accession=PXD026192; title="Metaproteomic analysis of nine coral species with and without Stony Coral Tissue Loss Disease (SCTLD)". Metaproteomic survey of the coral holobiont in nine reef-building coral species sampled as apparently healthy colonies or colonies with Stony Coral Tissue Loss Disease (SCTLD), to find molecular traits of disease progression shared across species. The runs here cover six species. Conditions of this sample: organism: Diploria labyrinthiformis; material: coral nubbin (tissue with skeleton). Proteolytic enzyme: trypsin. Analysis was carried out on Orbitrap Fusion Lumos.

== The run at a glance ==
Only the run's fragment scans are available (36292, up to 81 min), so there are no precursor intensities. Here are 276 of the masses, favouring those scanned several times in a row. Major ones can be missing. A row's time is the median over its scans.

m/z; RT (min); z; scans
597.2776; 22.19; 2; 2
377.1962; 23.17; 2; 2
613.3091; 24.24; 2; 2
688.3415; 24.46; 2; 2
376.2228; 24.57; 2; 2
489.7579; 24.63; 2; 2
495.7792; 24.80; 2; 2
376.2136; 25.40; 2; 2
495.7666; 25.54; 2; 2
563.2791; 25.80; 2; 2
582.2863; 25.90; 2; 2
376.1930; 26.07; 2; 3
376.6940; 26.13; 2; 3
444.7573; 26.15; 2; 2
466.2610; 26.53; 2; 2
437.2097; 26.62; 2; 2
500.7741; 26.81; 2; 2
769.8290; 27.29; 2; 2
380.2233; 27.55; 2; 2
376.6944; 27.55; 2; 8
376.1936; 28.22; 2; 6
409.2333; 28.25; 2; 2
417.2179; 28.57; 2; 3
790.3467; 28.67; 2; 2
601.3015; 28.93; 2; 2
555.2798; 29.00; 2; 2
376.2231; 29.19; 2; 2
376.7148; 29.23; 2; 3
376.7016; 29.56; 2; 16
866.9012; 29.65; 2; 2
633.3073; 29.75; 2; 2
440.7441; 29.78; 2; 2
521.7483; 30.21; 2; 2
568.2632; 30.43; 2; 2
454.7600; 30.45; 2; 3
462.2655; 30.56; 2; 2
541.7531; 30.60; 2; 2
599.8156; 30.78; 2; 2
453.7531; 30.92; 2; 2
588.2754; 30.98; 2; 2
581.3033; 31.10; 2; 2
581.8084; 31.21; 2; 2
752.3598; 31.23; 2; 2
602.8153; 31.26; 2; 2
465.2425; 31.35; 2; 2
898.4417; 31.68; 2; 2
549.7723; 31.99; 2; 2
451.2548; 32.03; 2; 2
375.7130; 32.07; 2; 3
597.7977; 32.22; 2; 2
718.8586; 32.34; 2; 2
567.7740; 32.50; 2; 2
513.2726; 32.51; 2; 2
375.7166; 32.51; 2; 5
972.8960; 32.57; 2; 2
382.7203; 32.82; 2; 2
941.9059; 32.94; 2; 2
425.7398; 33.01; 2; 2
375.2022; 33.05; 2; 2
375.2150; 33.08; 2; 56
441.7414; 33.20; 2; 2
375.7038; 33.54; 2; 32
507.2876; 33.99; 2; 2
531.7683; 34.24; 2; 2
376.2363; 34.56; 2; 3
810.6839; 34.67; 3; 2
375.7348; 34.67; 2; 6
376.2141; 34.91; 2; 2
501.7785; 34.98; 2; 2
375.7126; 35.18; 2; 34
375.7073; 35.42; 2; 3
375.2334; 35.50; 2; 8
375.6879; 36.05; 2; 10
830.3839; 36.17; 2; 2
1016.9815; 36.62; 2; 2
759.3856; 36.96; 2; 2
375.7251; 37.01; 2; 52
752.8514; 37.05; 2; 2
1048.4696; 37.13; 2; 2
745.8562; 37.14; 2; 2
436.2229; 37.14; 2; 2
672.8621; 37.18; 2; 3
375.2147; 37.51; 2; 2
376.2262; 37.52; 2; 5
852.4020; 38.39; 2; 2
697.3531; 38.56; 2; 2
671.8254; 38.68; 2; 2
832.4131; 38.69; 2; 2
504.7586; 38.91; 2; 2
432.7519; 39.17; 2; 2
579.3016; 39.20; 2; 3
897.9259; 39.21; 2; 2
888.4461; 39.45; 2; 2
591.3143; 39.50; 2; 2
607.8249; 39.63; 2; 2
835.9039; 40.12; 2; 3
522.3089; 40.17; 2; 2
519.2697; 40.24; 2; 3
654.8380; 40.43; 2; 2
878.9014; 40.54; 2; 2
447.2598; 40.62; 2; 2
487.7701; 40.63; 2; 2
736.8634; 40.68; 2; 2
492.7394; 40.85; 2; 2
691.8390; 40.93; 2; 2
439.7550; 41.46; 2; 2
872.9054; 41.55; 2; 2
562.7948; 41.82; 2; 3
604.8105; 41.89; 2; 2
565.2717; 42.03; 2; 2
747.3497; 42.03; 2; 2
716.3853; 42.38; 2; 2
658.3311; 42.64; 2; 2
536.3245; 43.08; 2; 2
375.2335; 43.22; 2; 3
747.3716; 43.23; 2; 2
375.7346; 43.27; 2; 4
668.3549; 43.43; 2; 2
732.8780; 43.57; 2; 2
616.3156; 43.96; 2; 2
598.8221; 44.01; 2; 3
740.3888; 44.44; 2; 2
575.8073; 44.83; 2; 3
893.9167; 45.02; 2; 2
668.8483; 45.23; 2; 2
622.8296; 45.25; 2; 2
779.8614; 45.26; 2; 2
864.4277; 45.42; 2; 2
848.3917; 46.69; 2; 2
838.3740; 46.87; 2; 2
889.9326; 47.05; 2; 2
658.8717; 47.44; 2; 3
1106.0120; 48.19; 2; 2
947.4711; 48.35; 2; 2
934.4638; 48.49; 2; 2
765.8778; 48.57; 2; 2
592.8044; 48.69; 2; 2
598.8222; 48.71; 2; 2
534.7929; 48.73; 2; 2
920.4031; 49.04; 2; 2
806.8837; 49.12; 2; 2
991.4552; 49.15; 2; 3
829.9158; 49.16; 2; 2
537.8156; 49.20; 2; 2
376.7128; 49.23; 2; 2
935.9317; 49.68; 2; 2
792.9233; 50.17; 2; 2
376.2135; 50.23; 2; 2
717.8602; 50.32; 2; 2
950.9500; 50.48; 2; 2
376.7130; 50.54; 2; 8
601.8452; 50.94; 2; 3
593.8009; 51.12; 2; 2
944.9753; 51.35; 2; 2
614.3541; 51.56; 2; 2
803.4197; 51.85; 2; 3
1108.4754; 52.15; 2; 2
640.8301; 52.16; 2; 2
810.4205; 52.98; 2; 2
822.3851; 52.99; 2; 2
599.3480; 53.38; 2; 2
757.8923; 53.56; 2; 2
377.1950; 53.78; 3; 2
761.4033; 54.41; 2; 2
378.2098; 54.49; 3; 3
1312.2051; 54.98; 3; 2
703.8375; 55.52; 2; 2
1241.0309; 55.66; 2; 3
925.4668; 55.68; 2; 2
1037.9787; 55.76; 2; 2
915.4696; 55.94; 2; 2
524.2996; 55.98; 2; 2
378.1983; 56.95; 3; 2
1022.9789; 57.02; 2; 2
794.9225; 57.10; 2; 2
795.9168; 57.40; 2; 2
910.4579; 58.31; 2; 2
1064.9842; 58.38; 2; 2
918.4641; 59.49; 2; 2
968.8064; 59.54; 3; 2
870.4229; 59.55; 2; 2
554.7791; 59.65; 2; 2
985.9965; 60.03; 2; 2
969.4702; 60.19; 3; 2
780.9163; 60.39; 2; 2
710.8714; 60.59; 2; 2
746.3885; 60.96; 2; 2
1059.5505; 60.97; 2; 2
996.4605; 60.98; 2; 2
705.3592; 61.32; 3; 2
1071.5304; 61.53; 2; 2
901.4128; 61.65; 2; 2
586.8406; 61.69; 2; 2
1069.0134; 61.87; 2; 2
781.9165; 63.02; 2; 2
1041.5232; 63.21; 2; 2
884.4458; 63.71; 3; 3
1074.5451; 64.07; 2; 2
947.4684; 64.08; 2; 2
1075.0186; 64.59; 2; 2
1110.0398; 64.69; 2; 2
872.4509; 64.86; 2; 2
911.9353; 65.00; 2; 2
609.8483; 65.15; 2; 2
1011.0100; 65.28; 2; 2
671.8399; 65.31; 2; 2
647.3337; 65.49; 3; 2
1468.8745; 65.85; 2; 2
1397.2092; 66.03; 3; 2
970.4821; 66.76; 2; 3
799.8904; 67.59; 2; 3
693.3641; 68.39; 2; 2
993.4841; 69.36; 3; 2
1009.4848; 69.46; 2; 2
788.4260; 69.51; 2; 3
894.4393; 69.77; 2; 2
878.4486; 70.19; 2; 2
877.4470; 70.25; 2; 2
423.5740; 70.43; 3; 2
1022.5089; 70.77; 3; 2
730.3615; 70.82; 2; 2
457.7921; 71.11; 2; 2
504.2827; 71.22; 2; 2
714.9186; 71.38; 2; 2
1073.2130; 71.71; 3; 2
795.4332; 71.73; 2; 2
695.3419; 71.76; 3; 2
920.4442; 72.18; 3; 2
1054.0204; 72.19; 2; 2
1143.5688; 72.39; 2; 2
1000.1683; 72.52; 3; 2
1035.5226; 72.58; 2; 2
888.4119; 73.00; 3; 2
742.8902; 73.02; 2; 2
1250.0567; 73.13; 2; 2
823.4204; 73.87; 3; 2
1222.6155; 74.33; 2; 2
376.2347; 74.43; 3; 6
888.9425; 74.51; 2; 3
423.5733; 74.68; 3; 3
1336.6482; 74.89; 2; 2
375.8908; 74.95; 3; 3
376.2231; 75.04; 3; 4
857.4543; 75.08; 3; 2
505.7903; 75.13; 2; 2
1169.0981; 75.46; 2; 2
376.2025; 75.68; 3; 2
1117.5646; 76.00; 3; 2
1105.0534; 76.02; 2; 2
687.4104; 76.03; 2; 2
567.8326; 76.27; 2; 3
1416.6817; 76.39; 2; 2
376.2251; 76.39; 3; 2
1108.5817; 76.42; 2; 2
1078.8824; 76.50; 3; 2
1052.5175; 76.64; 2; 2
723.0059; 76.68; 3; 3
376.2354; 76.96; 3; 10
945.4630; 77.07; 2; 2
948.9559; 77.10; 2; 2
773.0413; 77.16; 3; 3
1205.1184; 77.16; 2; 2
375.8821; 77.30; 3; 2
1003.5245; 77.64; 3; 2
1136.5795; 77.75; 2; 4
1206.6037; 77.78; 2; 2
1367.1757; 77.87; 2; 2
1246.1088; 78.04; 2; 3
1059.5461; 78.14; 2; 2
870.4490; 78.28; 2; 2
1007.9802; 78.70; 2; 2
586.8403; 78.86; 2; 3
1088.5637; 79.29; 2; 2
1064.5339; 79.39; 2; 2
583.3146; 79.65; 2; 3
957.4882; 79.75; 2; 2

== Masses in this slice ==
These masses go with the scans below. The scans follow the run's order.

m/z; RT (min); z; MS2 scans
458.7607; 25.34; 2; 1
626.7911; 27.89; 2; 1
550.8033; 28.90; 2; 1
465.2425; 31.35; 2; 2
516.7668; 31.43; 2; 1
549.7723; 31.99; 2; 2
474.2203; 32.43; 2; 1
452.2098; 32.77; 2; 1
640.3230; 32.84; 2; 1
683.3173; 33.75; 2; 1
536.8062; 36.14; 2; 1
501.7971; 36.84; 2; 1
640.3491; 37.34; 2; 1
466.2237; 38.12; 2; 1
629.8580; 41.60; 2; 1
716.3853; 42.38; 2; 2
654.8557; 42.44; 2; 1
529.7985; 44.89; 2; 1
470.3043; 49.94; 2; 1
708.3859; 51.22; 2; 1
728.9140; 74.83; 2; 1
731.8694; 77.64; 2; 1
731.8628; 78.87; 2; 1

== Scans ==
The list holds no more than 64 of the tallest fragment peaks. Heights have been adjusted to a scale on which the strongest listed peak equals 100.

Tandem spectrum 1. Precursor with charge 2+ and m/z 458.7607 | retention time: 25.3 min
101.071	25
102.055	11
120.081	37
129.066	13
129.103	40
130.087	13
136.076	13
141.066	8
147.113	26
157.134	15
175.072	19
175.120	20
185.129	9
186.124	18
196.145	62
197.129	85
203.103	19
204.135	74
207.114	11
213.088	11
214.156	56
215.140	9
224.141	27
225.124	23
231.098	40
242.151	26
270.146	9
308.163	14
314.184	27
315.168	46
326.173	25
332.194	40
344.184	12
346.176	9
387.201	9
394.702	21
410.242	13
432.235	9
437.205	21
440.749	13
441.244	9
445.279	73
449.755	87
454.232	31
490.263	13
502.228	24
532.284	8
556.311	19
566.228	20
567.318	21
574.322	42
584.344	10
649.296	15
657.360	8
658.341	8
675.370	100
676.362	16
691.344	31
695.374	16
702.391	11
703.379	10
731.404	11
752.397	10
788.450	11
What each peak is: a1 at 101.07; imm. E at 102.06; y1-H2O at 129.10; y1-NH3 at 130.09; y1 at 147.11; y2-H2O at 186.12; internal LT-H2O at 197.13; internal TE-CO at 203.10; y2 at 204.14; internal TE-H2O at 213.09; a2 at 214.16; internal LT at 215.14; b2-H2O at 224.14; b2-NH3 at 225.12; internal TE at 231.10; b2 at 242.15; y3-H2O at 314.18; y3-NH3 at 315.17; b3-NH3 at 326.17; y3 at 332.19; internal LTE at 344.18; y4 at 445.28; parent-H2O^2 at 449.76; b4-H2O at 454.23; y5-H2O at 556.31; b5-H2O at 567.32; y5 at 574.32; y6-H2O at 657.36; y6-NH3 at 658.34; y6 at 675.37; b6-H2O at 695.37; b7-H2O at 752.40; y7 at 788.45
Candidate: QLTELQGK (secure)

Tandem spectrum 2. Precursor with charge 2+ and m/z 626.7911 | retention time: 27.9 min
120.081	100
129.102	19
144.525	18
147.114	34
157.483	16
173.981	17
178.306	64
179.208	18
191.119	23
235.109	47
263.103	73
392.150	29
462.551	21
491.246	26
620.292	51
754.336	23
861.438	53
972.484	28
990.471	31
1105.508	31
What each peak is: imm. F at 120.08; y1-H2O at 129.10; y1 at 147.11; a2 at 235.11; b2 at 263.10; b3 at 392.15; y4 at 491.25; y5 at 620.29; y7 at 861.44; y8-H2O at 972.48; y8 at 990.47; y9 at 1105.51
Candidate: FDELQEQSEK (probable)

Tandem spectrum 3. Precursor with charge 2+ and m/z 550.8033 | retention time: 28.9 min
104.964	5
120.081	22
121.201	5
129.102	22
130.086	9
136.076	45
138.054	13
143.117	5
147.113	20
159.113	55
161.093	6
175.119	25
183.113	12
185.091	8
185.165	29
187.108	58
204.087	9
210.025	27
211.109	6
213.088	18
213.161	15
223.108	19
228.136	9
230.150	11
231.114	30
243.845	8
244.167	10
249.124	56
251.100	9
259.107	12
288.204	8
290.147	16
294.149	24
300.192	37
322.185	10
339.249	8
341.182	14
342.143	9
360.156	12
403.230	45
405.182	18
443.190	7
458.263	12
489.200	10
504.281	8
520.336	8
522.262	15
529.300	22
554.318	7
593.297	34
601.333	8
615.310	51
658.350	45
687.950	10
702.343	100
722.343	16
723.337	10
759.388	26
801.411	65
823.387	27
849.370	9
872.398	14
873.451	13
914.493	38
What each peak is: y1-H2O at 129.10; y1-NH3 at 130.09; y1 at 147.11; a2 at 159.11; b2 at 187.11; b3 at 300.19; y5 at 403.23; y7 at 615.31; y8 at 702.34; y9 at 801.41; y10 at 914.49
Candidate: SVIVSPDAGGAK (secure)

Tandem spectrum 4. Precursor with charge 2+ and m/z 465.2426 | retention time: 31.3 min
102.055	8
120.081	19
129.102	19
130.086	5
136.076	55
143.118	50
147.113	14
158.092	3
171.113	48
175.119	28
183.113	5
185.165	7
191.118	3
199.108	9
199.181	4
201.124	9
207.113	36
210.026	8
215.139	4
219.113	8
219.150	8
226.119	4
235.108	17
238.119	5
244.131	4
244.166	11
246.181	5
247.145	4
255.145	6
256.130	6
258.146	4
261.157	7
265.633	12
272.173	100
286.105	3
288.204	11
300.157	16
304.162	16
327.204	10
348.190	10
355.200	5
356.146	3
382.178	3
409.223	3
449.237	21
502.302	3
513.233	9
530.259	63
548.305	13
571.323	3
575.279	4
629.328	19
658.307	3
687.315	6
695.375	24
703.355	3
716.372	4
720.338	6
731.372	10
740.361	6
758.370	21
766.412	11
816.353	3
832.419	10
What each peak is: imm. E at 102.06; a2 at 143.12; y1-NH3 at 158.09; b2 at 171.11; y1 at 175.12; y4^2 at 265.63; b3 at 300.16; y2 at 304.16; internal PEE at 356.15; y4-NH3 at 513.23; y4 at 530.26; y5 at 629.33; y6-H2O at 740.36; y6 at 758.37
Candidate: GLEVPEER isolated at M+1 (secure)

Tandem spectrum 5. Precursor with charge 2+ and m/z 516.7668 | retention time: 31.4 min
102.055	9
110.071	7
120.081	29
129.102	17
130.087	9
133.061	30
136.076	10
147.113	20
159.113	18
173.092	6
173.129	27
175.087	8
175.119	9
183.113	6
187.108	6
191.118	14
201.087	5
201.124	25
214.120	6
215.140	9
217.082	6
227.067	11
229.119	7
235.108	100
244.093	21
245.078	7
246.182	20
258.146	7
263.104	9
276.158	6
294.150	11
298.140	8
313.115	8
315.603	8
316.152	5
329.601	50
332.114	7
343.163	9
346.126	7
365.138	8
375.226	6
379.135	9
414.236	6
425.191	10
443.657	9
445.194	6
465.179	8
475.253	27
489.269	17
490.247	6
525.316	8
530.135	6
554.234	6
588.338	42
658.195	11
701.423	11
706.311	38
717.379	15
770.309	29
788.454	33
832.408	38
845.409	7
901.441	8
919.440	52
What each peak is: imm. E at 102.06; y1-H2O at 129.10; y1-NH3 at 130.09; y1 at 147.11; a2 at 173.13; b2-H2O at 183.11; b2 at 201.12; y2 at 246.18; b3-H2O at 298.14; b3 at 316.15; internal IGGD at 343.16; b4 at 445.19; y5 at 475.25; y6 at 588.34; y7 at 717.38; y8 at 832.41; y9 at 919.44
Candidate: LSDEIGGDVK (secure)

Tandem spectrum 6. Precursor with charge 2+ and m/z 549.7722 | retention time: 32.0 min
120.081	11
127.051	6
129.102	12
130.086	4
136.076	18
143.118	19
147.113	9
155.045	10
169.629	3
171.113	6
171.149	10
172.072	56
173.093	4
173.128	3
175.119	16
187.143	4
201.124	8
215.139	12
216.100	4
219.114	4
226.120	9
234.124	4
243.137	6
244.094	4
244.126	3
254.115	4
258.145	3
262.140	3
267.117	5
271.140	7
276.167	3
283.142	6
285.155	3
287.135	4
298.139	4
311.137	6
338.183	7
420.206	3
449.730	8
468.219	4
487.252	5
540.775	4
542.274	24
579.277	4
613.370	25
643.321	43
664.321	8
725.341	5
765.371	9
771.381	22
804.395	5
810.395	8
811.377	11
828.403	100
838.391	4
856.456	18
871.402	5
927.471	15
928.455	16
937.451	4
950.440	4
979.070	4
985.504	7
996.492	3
What each peak is: imm. F at 120.08; imm. Y at 136.08; b2-NH3 at 155.05; b2 at 172.07; y1 at 175.12; b3-NH3 at 254.12; b3 at 271.14; internal VGQ at 285.16; internal GQT at 287.14; b4-NH3 at 311.14; y2 at 338.18; y4 at 542.27; y5 at 643.32; y6 at 771.38; y7-H2O at 810.40; y7-NH3 at 811.38; y7 at 828.40; y8 at 927.47
Candidate: GNVGQTGFYR (secure)

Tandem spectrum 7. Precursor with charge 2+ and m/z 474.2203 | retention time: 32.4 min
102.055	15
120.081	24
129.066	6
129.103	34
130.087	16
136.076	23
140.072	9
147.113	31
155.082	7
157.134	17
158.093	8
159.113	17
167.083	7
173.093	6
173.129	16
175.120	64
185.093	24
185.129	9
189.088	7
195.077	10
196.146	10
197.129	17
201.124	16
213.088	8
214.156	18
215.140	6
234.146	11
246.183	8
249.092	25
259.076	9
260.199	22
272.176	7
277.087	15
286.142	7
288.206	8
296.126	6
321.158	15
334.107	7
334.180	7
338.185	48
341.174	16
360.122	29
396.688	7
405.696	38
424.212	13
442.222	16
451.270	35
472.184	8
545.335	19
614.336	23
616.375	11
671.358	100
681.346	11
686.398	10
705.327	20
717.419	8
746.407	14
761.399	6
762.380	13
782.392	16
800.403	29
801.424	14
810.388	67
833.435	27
What each peak is: imm. E at 102.06; imm. Y at 136.08; y1-NH3 at 158.09; y1 at 175.12; b2-CH4SO at 213.09; a2 at 249.09; b2-H2O at 259.08; b2 at 277.09; y2-NH3 at 321.16; b3 at 334.11; internal GYL at 334.18; y2 at 338.19; parent-CH4SO^2 at 442.22; y3 at 451.27; y4 at 614.34; y5 at 671.36; y6-H2O at 782.39; y6 at 800.40
Candidate: M[+15.9949]EGYLYR (secure)

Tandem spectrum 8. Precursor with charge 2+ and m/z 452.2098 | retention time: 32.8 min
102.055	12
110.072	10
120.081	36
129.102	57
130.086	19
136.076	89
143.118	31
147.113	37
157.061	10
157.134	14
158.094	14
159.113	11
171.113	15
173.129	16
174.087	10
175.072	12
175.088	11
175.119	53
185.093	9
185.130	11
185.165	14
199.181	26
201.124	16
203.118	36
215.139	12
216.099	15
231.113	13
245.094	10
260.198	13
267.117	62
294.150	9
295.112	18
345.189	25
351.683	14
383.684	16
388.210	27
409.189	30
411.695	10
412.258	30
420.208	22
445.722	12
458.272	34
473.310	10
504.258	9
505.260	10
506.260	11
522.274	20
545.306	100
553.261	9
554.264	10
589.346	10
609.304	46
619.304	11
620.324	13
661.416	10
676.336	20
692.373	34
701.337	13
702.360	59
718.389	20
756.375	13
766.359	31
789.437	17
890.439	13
What each peak is: imm. F at 120.08; y1-NH3 at 158.09; y1 at 175.12; b2-CH4SO at 231.11; a2 at 267.12; b2 at 295.11; y3-CH4SO at 345.19; y3 at 409.19; parent-CH4SO^2 at 420.21; y4-CH4SO at 458.27; y4-H2O at 504.26; y4 at 522.27; y5-CH4SO at 545.31; y5 at 609.30; y6-CH4SO at 692.37; y6 at 756.38
Candidate: M[+15.9949]FSLSM[+15.9949]R (probable)

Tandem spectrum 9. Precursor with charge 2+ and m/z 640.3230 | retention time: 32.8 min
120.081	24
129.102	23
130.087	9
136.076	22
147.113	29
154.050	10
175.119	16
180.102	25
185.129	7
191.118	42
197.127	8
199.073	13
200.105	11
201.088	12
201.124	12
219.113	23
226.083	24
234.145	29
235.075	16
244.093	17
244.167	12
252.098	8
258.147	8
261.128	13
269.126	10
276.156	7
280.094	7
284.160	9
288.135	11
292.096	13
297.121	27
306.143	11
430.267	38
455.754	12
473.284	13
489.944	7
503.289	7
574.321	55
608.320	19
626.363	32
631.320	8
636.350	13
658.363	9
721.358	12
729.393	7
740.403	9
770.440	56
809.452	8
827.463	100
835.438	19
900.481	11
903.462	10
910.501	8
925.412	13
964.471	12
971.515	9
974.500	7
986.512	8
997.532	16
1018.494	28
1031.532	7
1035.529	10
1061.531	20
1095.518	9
What each peak is: imm. F at 120.08; y1-H2O at 129.10; y1-NH3 at 130.09; y1 at 147.11; a2 at 191.12; internal PV at 197.13; b2 at 219.11; y2 at 234.15; internal SM[+15.9949] at 235.08; internal SPV at 284.16; b3-H2O at 288.14; internal SM[+15.9949]G at 292.10; b3 at 306.14; y4 at 430.27; y6 at 574.32; parent-CH4SO^2 at 608.32; parent-H2O^2 at 631.32; y8 at 770.44; y9-H2O at 809.45; y9 at 827.46; y10-CH4SO at 910.50; y10 at 974.50; y11-CH4SO at 997.53; y11 at 1061.53
Candidate: AFSM[+15.9949]GPVGSPVSK (secure)

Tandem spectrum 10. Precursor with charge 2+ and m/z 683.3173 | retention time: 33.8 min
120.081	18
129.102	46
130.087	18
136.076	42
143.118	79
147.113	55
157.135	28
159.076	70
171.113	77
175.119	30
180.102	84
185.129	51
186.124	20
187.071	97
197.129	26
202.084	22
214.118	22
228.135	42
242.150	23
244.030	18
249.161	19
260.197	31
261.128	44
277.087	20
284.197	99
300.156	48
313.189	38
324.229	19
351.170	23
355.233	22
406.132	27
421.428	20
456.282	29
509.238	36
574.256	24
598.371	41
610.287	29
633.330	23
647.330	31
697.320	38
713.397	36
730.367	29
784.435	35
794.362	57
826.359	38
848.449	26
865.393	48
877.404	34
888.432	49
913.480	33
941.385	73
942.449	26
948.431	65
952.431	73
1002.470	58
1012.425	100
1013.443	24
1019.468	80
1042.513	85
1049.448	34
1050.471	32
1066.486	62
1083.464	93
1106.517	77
What each peak is: y1-H2O at 129.10; y1-NH3 at 130.09; y1 at 147.11; a2 at 159.08; b2 at 187.07; y2 at 260.20; b3 at 300.16; internal M[+15.9949]EE at 406.13; y5 at 647.33; y6-CH4SO at 730.37; y6 at 794.36; y7 at 865.39; y8-CH4SO at 888.43; y8 at 952.43; y9-CH4SO at 1002.47; y9-NH3 at 1049.45
Candidate: DALNSAM[+15.9949]EEEIK (secure)

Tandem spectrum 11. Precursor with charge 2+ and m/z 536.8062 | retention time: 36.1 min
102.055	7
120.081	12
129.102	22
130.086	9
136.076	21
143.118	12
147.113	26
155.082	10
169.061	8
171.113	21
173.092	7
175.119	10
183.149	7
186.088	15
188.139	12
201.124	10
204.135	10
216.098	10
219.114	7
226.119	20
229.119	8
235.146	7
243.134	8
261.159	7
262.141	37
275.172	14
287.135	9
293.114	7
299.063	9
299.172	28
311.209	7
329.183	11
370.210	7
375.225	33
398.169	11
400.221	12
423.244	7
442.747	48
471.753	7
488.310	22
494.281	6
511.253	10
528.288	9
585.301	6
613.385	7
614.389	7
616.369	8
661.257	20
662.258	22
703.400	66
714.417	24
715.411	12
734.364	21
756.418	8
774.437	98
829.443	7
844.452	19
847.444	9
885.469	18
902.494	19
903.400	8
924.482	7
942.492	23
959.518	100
What each peak is: y1-H2O at 129.10; y1-NH3 at 130.09; a2 at 143.12; y1 at 147.11; b2 at 171.11; internal GQ at 186.09; internal LD-CO at 201.12; internal SQ at 216.10; internal LD at 229.12; y2 at 262.14; internal QAS at 287.14; b3 at 299.17; internal SQL at 329.18; b4 at 370.21; y3 at 375.23; internal ASQL at 400.22; y8-H2O^2 at 442.75; y9-NH3^2 at 471.75; y4 at 488.31; parent-NH3^2 at 528.29; b6 at 585.30; y5 at 616.37; y6 at 703.40; y7 at 774.44; y8-NH3 at 885.47; y8 at 902.49; y9-NH3 at 942.49; y9 at 959.52
Candidate: LGQASQLLDK (secure)

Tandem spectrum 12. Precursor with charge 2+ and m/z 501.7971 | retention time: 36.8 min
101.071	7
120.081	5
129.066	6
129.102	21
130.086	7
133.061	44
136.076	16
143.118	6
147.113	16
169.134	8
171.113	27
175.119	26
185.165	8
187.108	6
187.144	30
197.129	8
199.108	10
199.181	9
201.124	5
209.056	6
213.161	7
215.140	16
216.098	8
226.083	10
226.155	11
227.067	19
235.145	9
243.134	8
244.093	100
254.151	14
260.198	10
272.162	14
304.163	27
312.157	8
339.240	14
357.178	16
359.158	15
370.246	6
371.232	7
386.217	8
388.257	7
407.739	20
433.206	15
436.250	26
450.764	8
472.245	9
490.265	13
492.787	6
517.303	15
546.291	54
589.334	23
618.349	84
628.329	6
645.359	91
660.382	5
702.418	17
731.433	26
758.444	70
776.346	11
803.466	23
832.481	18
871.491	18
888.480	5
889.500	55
What each peak is: imm. Q at 101.07; y1-H2O at 129.10; y1-NH3 at 130.09; a2 at 143.12; y1 at 147.11; b2 at 171.11; b3-H2O at 254.15; y2 at 260.20; b3 at 272.16; internal TEQ at 359.16; y3-H2O at 370.25; y3-NH3 at 371.23; y3 at 388.26; y7-H2O^2 at 407.74; y8-H2O^2 at 436.25; internal ITEQ at 472.25; parent-H2O^2 at 492.79; y4 at 517.30; y5 at 618.35; y6 at 731.43; y7 at 832.48; y8-H2O at 871.49; y8 at 889.50
Candidate: LGTITEQLK (secure)

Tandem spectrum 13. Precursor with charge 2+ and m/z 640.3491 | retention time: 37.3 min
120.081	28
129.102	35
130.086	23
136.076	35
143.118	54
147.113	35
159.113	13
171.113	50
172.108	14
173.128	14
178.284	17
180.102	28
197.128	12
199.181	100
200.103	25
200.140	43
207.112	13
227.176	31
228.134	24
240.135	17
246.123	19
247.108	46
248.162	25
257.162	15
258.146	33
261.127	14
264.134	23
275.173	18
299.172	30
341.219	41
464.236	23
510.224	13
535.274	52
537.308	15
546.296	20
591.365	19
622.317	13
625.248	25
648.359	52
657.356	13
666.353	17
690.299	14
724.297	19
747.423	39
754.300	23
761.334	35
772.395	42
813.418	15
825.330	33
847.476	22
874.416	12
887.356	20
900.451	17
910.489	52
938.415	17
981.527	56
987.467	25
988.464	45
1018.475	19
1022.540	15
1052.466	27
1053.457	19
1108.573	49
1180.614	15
What each peak is: y1-H2O at 129.10; y1-NH3 at 130.09; imm. Y at 136.08; a2 at 143.12; y1 at 147.11; b2 at 171.11; y2 at 248.16; b3 at 299.17; y4 at 464.24; y5 at 535.27; y10-H2O^2 at 546.30; y6 at 648.36; y7 at 747.42; y8 at 910.49; y9 at 981.53; y11 at 1180.61
Candidate: VAQAYVIATDTK (secure)

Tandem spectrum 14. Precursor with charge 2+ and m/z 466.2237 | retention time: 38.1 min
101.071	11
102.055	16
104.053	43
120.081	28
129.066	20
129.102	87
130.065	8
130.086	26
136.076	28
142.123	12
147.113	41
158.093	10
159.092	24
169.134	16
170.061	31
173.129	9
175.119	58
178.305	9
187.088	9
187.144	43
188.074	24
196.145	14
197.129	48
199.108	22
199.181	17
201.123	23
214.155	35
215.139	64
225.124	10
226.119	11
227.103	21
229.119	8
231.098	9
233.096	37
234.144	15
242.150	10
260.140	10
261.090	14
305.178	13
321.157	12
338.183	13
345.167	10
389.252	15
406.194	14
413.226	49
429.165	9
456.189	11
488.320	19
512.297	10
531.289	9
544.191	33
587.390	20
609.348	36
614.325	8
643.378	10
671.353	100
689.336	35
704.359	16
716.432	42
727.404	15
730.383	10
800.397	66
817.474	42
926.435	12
Against scan 7, this peptide measures about 15.99 Da lighter. Shared peaks include that scan's y1, y2, y4, y5 and y6. Moved by the same mass: that scan's b2 to 261.09.
What each peak is: imm. E at 102.06; imm. M at 104.05; imm. Y at 136.08; y1-NH3 at 158.09; y1 at 175.12; a2 at 233.10; b2 at 261.09; y2-NH3 at 321.16; y2 at 338.18; y4 at 614.33; y5 at 671.35; y6 at 800.40
Candidate: MEGYLYR (probable)

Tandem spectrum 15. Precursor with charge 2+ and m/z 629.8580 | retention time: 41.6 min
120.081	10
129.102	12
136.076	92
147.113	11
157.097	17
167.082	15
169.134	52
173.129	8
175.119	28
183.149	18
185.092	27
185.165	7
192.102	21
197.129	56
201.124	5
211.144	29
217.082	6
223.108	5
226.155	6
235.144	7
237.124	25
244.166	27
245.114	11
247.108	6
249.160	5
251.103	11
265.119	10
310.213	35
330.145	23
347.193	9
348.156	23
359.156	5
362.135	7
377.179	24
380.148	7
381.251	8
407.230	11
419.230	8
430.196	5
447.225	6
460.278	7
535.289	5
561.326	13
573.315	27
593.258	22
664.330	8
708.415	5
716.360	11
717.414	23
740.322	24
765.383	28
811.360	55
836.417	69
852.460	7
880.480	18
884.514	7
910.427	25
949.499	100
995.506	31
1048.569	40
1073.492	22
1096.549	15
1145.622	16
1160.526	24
What each peak is: y1-H2O at 129.10; imm. Y at 136.08; y1 at 147.11; a2 at 183.15; b2 at 211.14; y2-H2O at 226.16; y2 at 244.17; b3 at 310.21; internal TEQ at 359.16; internal PVIA at 381.25; y3 at 407.23; internal ATEQ at 430.20; y4 at 535.29; y10^2 at 573.32; y5 at 664.33; y6 at 765.38; y7 at 836.42; y8 at 949.50; y9 at 1048.57; y10 at 1145.62
Candidate: IPVIATEQYPK (secure)

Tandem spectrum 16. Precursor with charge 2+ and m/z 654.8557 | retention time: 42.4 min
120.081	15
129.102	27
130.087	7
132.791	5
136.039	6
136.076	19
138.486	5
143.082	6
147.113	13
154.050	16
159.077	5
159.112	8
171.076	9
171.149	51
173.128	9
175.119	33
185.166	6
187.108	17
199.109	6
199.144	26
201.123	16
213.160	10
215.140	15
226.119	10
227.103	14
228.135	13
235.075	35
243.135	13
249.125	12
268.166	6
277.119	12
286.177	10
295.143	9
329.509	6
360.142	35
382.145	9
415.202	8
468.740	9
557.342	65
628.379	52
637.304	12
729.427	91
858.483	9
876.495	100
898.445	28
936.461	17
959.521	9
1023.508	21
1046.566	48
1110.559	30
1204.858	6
What each peak is: imm. F at 120.08; internal VS-CO at 159.11; a2 at 171.15; y1 at 175.12; internal VS at 187.11; internal PT at 199.11; b2 at 199.14; internal SM[+15.9949] at 235.08; internal FT at 249.13; b3-H2O at 268.17; b3 at 286.18; internal SM[+15.9949]F at 382.15; b4-H2O at 415.20; y5 at 557.34; y6 at 628.38; y7 at 729.43; y8-H2O at 858.48; y8 at 876.50; y10-CH4SO at 1046.57; y10 at 1110.56
Candidate: VVSM[+15.9949]FTAPTAIR (secure)

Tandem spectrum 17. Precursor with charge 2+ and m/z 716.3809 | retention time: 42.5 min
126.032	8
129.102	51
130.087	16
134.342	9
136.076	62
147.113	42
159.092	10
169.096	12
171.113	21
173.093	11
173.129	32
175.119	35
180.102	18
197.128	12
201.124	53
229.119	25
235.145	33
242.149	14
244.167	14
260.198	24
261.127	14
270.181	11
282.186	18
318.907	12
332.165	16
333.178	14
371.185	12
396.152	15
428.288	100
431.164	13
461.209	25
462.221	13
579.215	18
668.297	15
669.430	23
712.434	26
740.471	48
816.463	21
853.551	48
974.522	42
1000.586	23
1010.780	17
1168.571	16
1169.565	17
What each peak is: y1-H2O at 129.10; y1-NH3 at 130.09; y1 at 147.11; y2 at 260.20; internal AM[+15.9949]I at 332.17; y4 at 428.29; b6 at 579.22; y6 at 669.43; y7 at 740.47; y8 at 853.55; y9 at 1000.59
Candidate: GDTSAM[+15.9949]IALQPALK (secure)

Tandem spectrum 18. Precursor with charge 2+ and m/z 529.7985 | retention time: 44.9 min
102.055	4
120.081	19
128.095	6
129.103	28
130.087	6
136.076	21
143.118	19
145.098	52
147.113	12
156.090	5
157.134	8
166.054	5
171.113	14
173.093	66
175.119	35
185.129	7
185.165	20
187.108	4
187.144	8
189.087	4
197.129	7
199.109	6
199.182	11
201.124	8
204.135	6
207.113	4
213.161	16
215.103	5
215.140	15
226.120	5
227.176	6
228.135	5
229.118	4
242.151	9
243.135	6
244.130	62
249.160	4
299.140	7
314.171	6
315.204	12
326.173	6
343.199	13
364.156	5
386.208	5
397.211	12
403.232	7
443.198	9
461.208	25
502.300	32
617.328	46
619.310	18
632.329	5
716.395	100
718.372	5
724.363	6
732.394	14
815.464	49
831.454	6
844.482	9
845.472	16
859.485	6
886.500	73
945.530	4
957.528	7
What each peak is: internal AV-CO at 143.12; a2 at 145.10; internal AV at 171.11; b2 at 173.09; y1 at 175.12; internal VL-CO at 185.17; internal VD-CO at 187.11; internal LD-CO at 201.12; internal VL at 213.16; internal VD at 215.10; b3-H2O at 226.12; internal LD at 229.12; internal AAV at 242.15; b3 at 244.13; internal VVD at 314.17; a4 at 315.20; b4 at 343.20; y3-NH3 at 386.21; y3 at 403.23; y4 at 502.30; y5 at 617.33; y6 at 716.40; y7 at 815.46; y8 at 886.50
Candidate: TAAVVDVLDR (secure)

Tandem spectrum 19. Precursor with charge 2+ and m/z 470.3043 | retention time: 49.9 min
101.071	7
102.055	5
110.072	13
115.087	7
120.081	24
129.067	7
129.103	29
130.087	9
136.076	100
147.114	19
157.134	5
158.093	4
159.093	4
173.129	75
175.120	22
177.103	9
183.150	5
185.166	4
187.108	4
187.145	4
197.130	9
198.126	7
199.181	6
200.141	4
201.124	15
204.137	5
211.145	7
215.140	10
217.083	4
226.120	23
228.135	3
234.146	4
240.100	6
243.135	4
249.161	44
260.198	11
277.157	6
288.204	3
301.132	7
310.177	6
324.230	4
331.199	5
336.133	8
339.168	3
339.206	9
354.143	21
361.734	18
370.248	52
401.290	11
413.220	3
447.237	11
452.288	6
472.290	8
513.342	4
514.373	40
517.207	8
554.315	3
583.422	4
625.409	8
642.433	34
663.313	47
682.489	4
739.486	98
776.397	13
What each peak is: imm. Q at 101.07; y1-NH3 at 158.09; a2 at 173.13; y1 at 175.12; b2 at 201.12; y2 at 288.20; internal PQL at 339.21; y6-NH3^2 at 361.73; y6^2 at 370.25; y3 at 401.29; internal PQLL at 452.29; y4 at 514.37; y5-NH3 at 625.41; y5 at 642.43; y6 at 739.49
Candidate: TVPQLLIR (secure)

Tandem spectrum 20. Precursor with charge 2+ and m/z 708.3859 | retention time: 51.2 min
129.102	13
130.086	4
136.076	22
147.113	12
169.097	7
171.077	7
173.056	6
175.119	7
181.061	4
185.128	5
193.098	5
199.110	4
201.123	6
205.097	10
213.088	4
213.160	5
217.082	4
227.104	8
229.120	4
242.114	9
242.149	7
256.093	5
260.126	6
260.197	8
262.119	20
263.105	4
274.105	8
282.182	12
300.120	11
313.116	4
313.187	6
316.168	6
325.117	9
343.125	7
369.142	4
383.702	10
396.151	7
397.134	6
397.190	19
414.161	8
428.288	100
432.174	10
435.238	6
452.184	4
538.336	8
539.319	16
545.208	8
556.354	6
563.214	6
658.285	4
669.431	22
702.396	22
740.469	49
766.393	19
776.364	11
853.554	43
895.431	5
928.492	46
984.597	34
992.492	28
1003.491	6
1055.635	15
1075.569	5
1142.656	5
Relative to scan 17, the neutral mass is about 15.99 Da lighter. Recurring here: scan 17's y1, y2, y4, y6, y7 and y8. Shifted by that mass: scan 17's b6 to 563.21, y9 to 984.60.
What each peak is: y1-H2O at 129.10; y1-NH3 at 130.09; y1 at 147.11; internal PA at 169.10; b2 at 173.06; internal IA at 185.13; internal DT at 217.08; internal TSA-H2O at 242.11; internal LQ at 242.15; b3-H2O at 256.09; internal TSA at 260.13; y2 at 260.20; b3 at 274.11; internal PAL at 282.18; internal ALQ at 313.19; internal AMI at 316.17; b4-H2O at 343.13; b5-H2O at 414.16; y4 at 428.29; b5 at 432.17; y5-NH3 at 539.32; b6-H2O at 545.21; y5 at 556.35; b6 at 563.21; b7-H2O at 658.29; y6 at 669.43; y7 at 740.47; y8 at 853.55; y9 at 984.60; y10 at 1055.64; y11 at 1142.66
Candidate: GDTSAMIALQPALK (secure)

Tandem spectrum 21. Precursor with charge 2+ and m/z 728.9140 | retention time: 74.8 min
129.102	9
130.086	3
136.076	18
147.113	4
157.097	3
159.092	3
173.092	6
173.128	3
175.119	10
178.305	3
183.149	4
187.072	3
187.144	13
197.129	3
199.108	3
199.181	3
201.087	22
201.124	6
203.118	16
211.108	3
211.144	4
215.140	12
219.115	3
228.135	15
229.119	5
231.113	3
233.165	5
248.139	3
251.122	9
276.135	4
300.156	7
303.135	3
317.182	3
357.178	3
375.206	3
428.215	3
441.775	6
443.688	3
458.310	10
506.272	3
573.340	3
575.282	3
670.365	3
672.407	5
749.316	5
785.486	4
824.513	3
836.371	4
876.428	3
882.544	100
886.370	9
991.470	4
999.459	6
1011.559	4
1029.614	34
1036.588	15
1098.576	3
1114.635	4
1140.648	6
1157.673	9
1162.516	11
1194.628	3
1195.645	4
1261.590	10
What each peak is: a2 at 173.09; y1 at 175.12; internal PI-CO at 183.15; internal DA at 187.07; b2 at 201.09; internal EV-CO at 201.12; internal EV-H2O at 211.11; internal PI at 211.14; internal VQ at 228.14; internal EV at 229.12; internal QF-CO at 248.14; internal QF at 276.14; b3 at 300.16; internal EVQ at 357.18; internal VQF at 375.21; b4 at 428.22; y8^2 at 441.78; y4 at 458.31; y5 at 573.34; b5 at 575.28; y6 at 672.41; y7 at 785.49; y8 at 882.54; y9 at 1029.61; y10-NH3 at 1140.65; y10 at 1157.67
Candidate: AEVQFPIVDALVR (secure)

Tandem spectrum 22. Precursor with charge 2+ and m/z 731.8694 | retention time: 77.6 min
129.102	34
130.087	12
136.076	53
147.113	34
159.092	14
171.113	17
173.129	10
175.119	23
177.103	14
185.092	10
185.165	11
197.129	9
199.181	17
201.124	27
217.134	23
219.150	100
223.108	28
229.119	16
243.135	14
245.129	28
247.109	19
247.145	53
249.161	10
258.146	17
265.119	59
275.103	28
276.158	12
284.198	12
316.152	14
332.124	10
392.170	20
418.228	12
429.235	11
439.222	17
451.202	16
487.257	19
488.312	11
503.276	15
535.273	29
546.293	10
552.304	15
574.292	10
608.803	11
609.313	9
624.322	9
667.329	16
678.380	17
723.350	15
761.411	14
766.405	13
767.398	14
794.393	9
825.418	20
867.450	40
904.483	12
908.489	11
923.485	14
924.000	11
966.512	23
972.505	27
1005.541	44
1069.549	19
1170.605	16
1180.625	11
What each peak is: y1-H2O at 129.10; y1-NH3 at 130.09; imm. Y at 136.08; y1 at 147.11; y2-H2O at 258.15; a2 at 265.12; b2-H2O at 275.10; y2 at 276.16; internal TVD at 316.15; b3-H2O at 332.12; internal TVDL at 429.24; y3 at 439.22; y4-NH3 at 535.27; y4 at 552.30; y5 at 667.33; parent-NH3^2 at 723.35; y6 at 766.41; y7 at 867.45; y8 at 966.51; y10 at 1170.61
Candidate: EYGFVTVDLYEK (probable)

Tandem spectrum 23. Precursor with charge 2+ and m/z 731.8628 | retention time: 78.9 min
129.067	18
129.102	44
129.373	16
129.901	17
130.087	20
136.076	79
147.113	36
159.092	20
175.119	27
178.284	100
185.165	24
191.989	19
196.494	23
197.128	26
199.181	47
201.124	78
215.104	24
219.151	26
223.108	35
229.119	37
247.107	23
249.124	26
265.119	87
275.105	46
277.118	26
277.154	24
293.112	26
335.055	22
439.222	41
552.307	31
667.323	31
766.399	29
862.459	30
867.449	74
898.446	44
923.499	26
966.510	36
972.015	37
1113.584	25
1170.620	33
Same precursor as scan 22. The peaks in common include scan 22's y1, y3, y4, y5, y6, y7, y8 and y10.
What each peak is: y1-H2O at 129.10; y1-NH3 at 130.09; imm. Y at 136.08; y1 at 147.11; internal VT at 201.12; internal VD at 215.10; internal DL at 229.12; a2 at 265.12; b2-H2O at 275.11; internal LY at 277.15; b2 at 293.11; y3 at 439.22; y4 at 552.31; y5 at 667.32; y6 at 766.40; y7 at 867.45; y8 at 966.51; y9 at 1113.58; y10 at 1170.62
Candidate: EYGFVTVDLYEK (secure)

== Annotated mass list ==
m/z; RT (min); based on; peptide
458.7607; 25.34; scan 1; QLTELQGK
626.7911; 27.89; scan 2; FDELQEQSEK
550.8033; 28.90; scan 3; SVIVSPDAGGAK
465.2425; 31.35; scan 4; GLEVPEER isolated at M+1
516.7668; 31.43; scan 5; LSDEIGGDVK
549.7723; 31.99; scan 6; GNVGQTGFYR
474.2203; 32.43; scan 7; M[+15.9949]EGYLYR
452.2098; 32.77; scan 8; M[+15.9949]FSLSM[+15.9949]R
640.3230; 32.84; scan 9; AFSM[+15.9949]GPVGSPVSK
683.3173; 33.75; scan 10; DALNSAM[+15.9949]EEEIK
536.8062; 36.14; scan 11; LGQASQLLDK
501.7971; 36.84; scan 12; LGTITEQLK
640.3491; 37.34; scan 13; VAQAYVIATDTK
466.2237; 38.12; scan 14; MEGYLYR
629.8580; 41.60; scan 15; IPVIATEQYPK
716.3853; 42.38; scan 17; GDTSAM[+15.9949]IALQPALK
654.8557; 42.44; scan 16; VVSM[+15.9949]FTAPTAIR
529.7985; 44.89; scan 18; TAAVVDVLDR
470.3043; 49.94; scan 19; TVPQLLIR
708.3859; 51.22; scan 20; GDTSAMIALQPALK
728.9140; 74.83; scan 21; AEVQFPIVDALVR
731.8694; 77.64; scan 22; EYGFVTVDLYEK
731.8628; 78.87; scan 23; EYGFVTVDLYEK